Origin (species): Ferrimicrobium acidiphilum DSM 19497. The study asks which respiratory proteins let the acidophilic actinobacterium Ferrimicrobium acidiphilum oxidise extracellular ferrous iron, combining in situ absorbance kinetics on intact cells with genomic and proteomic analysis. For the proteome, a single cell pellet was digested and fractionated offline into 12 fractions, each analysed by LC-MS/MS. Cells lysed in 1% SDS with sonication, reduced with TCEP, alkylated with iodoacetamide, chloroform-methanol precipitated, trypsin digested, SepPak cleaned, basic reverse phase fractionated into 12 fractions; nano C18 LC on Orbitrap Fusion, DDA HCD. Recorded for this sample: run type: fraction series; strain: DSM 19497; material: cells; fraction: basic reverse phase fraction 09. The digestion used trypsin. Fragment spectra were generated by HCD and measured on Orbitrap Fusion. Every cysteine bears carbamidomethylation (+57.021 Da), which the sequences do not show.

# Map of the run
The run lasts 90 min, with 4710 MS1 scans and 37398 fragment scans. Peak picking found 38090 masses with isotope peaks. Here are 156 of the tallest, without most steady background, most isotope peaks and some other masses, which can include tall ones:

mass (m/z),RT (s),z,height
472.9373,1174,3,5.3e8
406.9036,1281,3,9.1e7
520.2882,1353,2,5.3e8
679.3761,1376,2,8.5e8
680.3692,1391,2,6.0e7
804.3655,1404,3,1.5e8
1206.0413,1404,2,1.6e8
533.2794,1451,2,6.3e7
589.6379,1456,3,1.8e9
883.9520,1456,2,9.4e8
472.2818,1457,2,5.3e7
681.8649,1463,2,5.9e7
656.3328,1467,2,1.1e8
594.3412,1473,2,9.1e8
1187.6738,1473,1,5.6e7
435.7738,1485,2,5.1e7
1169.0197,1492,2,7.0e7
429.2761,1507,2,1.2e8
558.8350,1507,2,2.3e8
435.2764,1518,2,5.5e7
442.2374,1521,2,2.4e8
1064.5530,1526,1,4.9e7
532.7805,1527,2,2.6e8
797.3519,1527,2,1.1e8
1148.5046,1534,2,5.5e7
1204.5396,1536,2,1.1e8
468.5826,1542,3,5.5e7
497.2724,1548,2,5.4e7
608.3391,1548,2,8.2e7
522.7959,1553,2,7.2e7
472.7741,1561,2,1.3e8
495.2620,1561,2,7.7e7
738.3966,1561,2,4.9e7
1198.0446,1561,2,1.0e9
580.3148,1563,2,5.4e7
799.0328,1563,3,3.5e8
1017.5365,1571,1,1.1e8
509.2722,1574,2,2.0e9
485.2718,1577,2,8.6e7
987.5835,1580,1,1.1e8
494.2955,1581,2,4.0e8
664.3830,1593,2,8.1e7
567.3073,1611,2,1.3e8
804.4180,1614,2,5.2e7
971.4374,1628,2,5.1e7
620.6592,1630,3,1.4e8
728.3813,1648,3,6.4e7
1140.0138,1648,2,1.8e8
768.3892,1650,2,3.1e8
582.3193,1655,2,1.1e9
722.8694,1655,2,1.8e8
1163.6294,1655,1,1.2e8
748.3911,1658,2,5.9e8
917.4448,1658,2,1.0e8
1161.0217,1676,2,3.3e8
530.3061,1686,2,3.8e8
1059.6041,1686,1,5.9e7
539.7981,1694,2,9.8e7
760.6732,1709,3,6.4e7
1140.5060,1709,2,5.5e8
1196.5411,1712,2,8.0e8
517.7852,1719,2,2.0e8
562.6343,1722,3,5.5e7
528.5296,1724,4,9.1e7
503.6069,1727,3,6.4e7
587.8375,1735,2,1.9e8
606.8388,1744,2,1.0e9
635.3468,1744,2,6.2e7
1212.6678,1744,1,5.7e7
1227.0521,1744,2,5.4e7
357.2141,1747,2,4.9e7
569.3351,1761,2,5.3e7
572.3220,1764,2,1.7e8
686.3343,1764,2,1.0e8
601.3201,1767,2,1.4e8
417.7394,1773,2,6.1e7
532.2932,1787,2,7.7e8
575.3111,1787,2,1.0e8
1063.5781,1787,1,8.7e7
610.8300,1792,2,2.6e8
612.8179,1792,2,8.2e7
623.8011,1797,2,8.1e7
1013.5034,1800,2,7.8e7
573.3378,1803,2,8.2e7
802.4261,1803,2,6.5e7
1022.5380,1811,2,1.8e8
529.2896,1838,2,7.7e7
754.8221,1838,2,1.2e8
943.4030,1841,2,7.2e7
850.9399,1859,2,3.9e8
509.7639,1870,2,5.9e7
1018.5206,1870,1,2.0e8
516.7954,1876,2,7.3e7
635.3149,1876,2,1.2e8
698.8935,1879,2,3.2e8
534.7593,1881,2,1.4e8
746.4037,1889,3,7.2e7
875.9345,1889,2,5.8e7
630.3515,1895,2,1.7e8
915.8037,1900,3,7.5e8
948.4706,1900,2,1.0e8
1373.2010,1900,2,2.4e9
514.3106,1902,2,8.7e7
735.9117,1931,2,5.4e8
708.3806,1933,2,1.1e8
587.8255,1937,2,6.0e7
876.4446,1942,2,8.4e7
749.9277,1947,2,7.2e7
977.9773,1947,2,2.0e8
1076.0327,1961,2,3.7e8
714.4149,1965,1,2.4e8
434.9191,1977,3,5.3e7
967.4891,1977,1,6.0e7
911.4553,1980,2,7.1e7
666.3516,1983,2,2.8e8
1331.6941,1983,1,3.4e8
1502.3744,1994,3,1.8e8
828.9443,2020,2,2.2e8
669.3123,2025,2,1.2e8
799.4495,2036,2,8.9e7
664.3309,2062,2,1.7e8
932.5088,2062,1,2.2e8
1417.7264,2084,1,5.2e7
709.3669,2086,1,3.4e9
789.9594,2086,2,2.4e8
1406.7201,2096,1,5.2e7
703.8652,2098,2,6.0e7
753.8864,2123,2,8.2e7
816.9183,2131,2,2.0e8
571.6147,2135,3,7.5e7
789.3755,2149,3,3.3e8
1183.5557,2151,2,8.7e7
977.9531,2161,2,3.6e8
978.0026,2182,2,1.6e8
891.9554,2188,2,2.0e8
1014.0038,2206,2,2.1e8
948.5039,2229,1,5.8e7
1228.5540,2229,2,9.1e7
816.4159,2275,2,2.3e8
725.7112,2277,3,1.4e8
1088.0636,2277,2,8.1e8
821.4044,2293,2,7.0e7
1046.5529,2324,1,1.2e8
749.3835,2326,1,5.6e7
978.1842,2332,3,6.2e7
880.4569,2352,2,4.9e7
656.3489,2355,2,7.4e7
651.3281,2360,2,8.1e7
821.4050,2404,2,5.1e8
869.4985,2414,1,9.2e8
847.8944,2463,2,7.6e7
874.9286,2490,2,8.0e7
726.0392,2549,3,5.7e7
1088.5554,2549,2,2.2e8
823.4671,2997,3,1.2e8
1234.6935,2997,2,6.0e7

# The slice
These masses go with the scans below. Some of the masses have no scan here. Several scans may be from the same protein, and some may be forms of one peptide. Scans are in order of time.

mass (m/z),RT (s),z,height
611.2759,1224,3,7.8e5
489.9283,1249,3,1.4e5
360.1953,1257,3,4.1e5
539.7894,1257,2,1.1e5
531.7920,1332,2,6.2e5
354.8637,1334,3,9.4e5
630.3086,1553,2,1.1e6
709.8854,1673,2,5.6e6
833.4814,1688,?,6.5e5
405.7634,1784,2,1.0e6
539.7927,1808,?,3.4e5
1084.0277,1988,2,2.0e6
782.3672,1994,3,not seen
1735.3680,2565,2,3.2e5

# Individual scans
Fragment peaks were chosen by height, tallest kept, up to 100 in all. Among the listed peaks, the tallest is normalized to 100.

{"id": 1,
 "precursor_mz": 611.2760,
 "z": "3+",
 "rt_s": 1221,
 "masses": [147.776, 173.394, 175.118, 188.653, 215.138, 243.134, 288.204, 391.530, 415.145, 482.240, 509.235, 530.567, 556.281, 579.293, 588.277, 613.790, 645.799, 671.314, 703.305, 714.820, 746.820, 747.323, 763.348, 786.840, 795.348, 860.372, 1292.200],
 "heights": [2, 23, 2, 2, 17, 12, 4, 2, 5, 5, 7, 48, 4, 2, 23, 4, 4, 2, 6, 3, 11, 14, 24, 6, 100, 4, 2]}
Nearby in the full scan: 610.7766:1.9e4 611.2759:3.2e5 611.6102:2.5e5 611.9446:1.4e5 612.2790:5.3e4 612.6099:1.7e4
Fragment assignments:
ion	m/z
y1+	175.118
y2+	288.204
y7++	482.240
y9++	588.277
y10++	645.799
y11++	703.305
y12++	746.820
y13++	795.348
y13+++	530.567
b2+	243.134
y9-CH4SO++	556.281
y10-CH4SO++	613.790
y12-CH4SO++	714.820
y13-CH4SO++	763.348
y13-NH3++	786.840
a2+	215.138
PSDD internal	415.145
y12++ isotope	747.323
Hits:
1. IEPSDDPDRM[Oxidation]NEELR	confident

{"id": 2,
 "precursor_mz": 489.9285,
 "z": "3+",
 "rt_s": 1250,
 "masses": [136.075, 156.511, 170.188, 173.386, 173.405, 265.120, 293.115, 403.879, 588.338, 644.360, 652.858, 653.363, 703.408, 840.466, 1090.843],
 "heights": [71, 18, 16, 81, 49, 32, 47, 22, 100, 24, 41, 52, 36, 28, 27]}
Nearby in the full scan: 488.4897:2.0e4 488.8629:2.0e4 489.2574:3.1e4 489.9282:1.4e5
Fragment assignments:
ion	m/z
y6+	703.408
y7+	840.466
y10++	588.338
y11++	652.858
b2+	293.115
a2+	265.120
imm. Y	136.075
y11++ isotope	653.363
Hits:
1. YEVVHHSQLLSR	probable

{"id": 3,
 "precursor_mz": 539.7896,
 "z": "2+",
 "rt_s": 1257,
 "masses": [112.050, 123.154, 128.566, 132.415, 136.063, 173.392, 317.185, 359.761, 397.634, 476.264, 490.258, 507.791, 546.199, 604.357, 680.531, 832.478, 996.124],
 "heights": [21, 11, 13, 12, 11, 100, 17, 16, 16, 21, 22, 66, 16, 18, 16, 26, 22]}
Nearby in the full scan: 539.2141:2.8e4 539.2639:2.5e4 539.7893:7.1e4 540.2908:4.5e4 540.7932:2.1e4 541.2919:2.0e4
Fragment assignments:
ion	m/z
y4+	476.264
y5+	604.357
y7+	832.478
y8++	490.258
precursor-CH4SO++	507.791
Hits:
1. VM[Oxidation]VEKPFGR	confident

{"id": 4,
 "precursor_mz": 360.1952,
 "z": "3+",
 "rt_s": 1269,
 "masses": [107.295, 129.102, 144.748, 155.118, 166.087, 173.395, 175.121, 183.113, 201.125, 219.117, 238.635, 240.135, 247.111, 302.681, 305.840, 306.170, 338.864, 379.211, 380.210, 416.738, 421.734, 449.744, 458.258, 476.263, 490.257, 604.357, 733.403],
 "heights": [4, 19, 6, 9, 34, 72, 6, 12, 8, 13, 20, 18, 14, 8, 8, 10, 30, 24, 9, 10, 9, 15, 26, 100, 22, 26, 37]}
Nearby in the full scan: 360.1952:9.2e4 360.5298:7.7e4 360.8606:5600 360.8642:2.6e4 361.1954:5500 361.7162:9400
The same neutral mass as scan 3, in a different charge state and at about the same time. Recurring here: that scan's y4+, y5+ and y8++.
Fragment assignments:
ion	m/z
y1+	175.121
y3+	379.211
y4+	476.263
y4++	238.635
y5+	604.357
y5++	302.681
y6+	733.403
y7++	416.738
y8++	490.257
b2+	247.111
y8-CH4SO++	458.258
b2-CH4SO+	183.113
a2+	219.117
precursor-CH4SO+++	338.864
Hits:
1. VM[Oxidation]VEKPFGR	confident

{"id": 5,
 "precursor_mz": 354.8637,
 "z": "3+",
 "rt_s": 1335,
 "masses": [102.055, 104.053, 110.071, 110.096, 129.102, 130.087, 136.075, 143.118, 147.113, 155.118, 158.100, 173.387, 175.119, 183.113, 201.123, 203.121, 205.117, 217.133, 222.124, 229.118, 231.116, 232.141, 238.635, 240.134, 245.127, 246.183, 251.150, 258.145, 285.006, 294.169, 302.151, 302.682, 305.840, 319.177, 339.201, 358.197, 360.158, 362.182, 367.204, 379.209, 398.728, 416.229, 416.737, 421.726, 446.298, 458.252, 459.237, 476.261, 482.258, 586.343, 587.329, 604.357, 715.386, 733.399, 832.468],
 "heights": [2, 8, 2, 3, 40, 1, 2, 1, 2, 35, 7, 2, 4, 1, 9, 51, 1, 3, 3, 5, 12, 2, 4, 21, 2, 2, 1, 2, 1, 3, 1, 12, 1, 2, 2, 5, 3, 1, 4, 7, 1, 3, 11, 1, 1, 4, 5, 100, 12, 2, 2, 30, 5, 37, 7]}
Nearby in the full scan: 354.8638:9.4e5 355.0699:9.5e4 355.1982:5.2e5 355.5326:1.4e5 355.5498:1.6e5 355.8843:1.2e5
Relative to scan 4, the neutral mass is about 15.99 Da lighter. The peaks in common include scan 4's y1+, y3+, y4+, y4++, y5+, y5++, y6+ and y7++. Shifted by that mass, divided by the ion's charge: scan 4's b2+ to 231.116, y8++ to 482.258.
Fragment assignments:
ion	m/z
y1+	175.119
y2+	232.141
y3+	379.209
y4+	476.261
y4++	238.635
y5+	604.357
y5++	302.682
y6+	733.399
y6++	367.204
y7+	832.468
y7++	416.737
y8++	482.258
b2+	231.116
b7++	416.229
y3-NH3+	362.182
y4-H2O+	458.252
y4-NH3+	459.237
y6-H2O+	715.386
y6-H2O++	358.197
a2+	203.121
VE-CO internal	201.123
PF-CO internal	217.133
VE internal	229.118
EK-H2O internal	240.134
PF internal	245.127
EK internal	258.145
PFG internal	302.151
MVE internal	360.158
imm. E	102.055
imm. M	104.053
Hits:
1. VMVEKPFGR	confident

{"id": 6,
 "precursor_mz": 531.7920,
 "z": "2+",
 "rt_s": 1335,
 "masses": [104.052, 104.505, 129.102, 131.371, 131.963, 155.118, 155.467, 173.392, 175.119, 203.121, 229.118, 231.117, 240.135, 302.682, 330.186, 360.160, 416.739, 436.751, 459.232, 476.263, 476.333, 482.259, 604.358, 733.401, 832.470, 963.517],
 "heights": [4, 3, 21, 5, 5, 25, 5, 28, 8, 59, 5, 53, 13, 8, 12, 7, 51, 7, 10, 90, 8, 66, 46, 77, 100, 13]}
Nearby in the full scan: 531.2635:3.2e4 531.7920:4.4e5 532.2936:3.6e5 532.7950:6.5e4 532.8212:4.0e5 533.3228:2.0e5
The same neutral mass as scan 5, at another charge and at about the same time. The peaks in common include scan 5's y1+, y4+, y5+, y5++, y6+, y7+, y7++ and y8++.
Fragment assignments:
ion	m/z
y1+	175.119
y4+	476.263
y5+	604.358
y5++	302.682
y6+	733.401
y7+	832.470
y7++	416.739
y8+	963.517
y8++	482.259
b2+	231.117
b3+	330.186
b4+	459.232
a2+	203.121
VE internal	229.118
MVE internal	360.160
imm. M	104.052
Hits:
1. VMVEKPFGR	confident

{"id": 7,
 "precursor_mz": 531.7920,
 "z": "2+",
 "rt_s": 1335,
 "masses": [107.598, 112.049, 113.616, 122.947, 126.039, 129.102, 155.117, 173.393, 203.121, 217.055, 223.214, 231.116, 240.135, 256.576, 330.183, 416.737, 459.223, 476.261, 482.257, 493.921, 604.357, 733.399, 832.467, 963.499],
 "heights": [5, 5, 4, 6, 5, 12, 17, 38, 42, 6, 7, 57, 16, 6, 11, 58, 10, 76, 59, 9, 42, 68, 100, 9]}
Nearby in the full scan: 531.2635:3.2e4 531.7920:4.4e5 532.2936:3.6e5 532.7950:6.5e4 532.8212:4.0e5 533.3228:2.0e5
Same precursor as scan 6 and at about the same time. The peaks in common include that scan's b4+, y4+, y5+, y6+, y7+, y7++, y8+ and y8++.
Fragment assignments:
ion	m/z
y4+	476.261
y5+	604.357
y6+	733.399
y7+	832.467
y7++	416.737
y8+	963.499
y8++	482.257
b2+	231.116
b3+	330.183
b4+	459.223
a2+	203.121
Hits:
1. VMVEKPFGR	confident

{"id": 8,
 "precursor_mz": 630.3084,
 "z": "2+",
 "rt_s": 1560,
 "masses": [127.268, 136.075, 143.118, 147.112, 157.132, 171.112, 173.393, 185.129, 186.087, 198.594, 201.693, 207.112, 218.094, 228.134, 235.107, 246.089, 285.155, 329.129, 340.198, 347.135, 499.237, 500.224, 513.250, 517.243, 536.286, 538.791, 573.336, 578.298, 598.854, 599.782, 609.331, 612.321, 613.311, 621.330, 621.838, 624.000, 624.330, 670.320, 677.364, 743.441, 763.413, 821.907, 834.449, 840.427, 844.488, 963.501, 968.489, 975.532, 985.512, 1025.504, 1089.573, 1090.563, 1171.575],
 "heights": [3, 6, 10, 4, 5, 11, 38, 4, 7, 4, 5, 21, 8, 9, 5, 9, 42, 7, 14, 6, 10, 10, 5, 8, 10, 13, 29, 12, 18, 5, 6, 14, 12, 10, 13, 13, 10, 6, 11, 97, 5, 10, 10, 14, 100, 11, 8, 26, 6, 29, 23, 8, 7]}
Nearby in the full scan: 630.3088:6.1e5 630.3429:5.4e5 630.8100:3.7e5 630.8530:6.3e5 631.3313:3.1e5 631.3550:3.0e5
Fragment assignments:
ion	m/z
y1+	147.112
y5+	578.298
y6+	677.364
y7+	840.427
y9+	968.489
y10+	1025.504
y10++	513.250
b2+	235.107
a2+	207.112
imm. Y	136.075
Hits:
1. AYGGAYVVMNSK	probable

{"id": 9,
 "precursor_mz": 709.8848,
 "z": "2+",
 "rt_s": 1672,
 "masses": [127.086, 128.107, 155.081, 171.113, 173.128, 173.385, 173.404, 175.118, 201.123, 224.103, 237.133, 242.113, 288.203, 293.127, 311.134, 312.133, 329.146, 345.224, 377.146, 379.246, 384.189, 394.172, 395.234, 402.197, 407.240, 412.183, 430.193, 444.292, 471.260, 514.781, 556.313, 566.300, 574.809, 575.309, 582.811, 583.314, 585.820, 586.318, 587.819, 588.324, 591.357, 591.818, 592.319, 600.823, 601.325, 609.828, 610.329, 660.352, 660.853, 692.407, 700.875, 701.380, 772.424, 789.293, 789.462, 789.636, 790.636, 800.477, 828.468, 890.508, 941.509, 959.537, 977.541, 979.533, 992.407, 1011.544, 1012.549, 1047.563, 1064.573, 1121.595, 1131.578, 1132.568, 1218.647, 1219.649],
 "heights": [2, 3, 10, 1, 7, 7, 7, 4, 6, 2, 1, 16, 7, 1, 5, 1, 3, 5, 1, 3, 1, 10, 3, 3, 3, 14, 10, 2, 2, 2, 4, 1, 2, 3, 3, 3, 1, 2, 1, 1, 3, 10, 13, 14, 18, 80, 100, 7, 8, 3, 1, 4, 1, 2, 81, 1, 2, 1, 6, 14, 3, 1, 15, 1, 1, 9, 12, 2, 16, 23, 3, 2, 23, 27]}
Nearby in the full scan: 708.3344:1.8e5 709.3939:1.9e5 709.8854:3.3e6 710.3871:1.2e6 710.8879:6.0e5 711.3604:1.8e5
Fragment assignments:
ion	m/z
y1+	175.118
y3+	345.224
y4+	444.292
y5+	591.357
y6+	692.407
y7+	789.462
y7++	395.234
y8+	890.508
y9+	977.541
y10+	1064.573
y11+	1121.595
y12+	1218.647
y12++	609.828
y13++	660.352
b2+	201.123
y9-H2O+	959.537
y12-H2O++	600.823
a2+	173.128
precursor-H2O++	700.875
PG-CO internal	127.086
PG internal	155.081
VA internal	171.113
PGS-H2O internal	224.103
PGS internal	242.113
PGSS internal	329.146
PGSST internal	430.193
y12-H2O++ isotope	601.325
y12++ isotope	610.329
y13++ isotope	660.853
y12+ isotope	1219.649
Hits:
1. VTPGSSTPTFVAVR	confident

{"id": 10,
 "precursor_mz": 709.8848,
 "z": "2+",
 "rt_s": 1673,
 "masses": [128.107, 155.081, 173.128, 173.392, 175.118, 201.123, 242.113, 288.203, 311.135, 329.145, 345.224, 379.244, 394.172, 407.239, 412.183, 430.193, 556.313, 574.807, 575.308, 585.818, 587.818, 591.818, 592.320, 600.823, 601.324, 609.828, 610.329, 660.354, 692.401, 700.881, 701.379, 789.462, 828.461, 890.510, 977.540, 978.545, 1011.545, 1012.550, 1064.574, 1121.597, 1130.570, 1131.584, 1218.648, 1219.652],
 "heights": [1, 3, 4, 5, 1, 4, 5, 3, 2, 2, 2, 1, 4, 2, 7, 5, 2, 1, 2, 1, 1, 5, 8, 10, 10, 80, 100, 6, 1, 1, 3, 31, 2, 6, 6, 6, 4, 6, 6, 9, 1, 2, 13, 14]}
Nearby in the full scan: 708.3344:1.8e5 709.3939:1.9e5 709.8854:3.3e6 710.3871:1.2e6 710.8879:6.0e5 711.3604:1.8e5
Same precursor as scan 9 and at about the same time. Recurring here: scan 9's y7+, y8+, y9+, y10+, y11+, y12+, y12++ and y13++.
Fragment assignments:
ion	m/z
y1+	175.118
y3+	345.224
y7+	789.462
y8+	890.510
y9+	977.540
y10+	1064.574
y11+	1121.597
y12+	1218.648
y12++	609.828
y13++	660.354
b2+	201.123
y12-H2O++	600.823
a2+	173.128
precursor-H2O++	700.881
precursor-NH3++	701.379
PG internal	155.081
PGS internal	242.113
PGSS internal	329.145
PGSST internal	430.193
y12-H2O++ isotope	601.324
y12++ isotope	610.329
y9+ isotope	978.545
y12+ isotope	1219.652
Hits:
1. VTPGSSTPTFVAVR	confident

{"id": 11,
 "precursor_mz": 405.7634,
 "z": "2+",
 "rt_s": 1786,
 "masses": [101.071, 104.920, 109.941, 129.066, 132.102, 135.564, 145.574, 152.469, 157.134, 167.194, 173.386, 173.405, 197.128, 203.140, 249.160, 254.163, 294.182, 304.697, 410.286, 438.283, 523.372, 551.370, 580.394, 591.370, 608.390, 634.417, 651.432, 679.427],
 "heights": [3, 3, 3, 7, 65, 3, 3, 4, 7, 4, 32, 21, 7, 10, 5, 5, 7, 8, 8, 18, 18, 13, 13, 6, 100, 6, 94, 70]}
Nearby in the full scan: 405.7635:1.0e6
Fragment assignments:
ion	m/z
y1+	132.102
y2+	203.140
b2+	254.163
b4+	438.283
b5+	551.370
b6+	608.390
b6++	304.697
b7+	679.427
b6-NH3+	591.370
a4+	410.286
a5+	523.372
a6+	580.394
a7+	651.432
GA-CO internal	101.071
GA internal	129.066
Hits:
1. RPIALGAL	confident

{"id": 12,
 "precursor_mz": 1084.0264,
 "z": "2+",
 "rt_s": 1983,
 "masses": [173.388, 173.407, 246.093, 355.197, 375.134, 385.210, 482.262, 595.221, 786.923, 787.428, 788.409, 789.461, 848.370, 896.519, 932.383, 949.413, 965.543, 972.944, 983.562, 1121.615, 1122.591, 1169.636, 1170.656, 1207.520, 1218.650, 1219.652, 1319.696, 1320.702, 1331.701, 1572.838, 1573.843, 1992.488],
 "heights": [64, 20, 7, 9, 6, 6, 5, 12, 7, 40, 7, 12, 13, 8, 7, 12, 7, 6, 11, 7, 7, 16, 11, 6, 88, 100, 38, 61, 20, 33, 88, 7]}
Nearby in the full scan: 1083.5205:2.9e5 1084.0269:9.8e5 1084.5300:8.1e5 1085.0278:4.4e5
Compared with scan 9, the neutral mass is about 748.28 Da heavier. Shared peaks include that scan's y7+ and y12+. Moved by the same mass: that scan's b2+ to 949.413 (b9+ here).
Fragment assignments:
ion	m/z
y7+	789.461
y12+	1218.650
y13+	1319.696
y16+	1572.838
y16++	786.923
b5+	595.221
b8+	848.370
b9+	949.413
b9-NH3+	932.383
PGVT internal	355.197
MNE internal	375.134
y12+ isotope	1219.652
y13+ isotope	1320.702
Hits:
1. GYMNEPGVTPGSSTPTFVAVR	probable

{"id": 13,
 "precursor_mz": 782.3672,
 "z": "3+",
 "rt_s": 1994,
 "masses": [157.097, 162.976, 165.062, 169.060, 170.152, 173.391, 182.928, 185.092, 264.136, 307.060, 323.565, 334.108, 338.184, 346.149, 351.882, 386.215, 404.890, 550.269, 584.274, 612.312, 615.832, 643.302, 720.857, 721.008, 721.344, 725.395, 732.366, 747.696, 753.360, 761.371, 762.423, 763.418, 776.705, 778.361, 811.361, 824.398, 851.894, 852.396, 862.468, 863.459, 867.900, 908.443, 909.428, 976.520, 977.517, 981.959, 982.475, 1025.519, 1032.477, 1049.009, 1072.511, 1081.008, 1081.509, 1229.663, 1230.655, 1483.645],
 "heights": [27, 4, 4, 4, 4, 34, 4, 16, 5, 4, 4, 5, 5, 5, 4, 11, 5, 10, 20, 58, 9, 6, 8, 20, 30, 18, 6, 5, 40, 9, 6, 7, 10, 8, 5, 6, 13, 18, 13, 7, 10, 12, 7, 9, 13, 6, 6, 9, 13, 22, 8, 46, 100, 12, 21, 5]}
Fragment assignments:
ion	m/z
y3+	386.215
y5+	612.312
y6+	725.395
y8+	1025.519
y12++	720.857
y13++	778.361
y14++	851.894
y15++	908.443
y16++	981.959
y17++	1032.477
y18++	1081.008
y18+++	721.008
y19+++	753.360
b2+	185.092
b13+	1483.645
y18-CH4SO++	1049.009
b3-H2O+	264.136
a2+	157.097
y18+++ isotope	721.344
y14++ isotope	852.396
y18++ isotope	1081.509
Hits:
1. SPPTM[Oxidation]IFDSNDVYHLPEPNR	confident

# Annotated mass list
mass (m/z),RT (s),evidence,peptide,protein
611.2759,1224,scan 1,IEPSDDPDRM[Oxidation]NEELR,accD52
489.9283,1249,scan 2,YEVVHHSQLLSR,glpC1
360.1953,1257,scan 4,VM[Oxidation]VEKPFGR,zwf1
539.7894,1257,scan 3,VM[Oxidation]VEKPFGR,zwf1
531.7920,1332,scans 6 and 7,VMVEKPFGR,zwf1
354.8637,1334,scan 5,VMVEKPFGR,zwf1
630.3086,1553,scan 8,AYGGAYVVMNSK,accD52
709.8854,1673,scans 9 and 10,VTPGSSTPTFVAVR,zwf1
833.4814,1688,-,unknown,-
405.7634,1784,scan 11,RPIALGAL,glpC1
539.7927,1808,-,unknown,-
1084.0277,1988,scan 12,GYMNEPGVTPGSSTPTFVAVR,zwf1
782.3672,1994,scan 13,SPPTM[Oxidation]IFDSNDVYHLPEPNR,zwf1
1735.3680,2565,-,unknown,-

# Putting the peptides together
- Scans 1 and 8: 2 peptides of Putative propionyl-CoA carboxylase beta chain 5 (accD52, A0A0D8FUH9). These scans cover residues 256-270 and 401-412 of its 514 residues.
- Scans 2 and 11: 2 peptides of Anaerobic glycerol-3-phosphate dehydrogenase subunit C (glpC1, A0A0D8FV79). These scans cover residues 244-251 and 521-532 of its 666 residues.
- Scans 3, 4, 5, 6, 7, 9, 10, 12 and 13: 4 peptides of Glucose-6-phosphate 1-dehydrogenase (zwf1, A0A0D8FXE6). These scans cover residues 132-140, 275-295 and 329-348 of its 455 residues.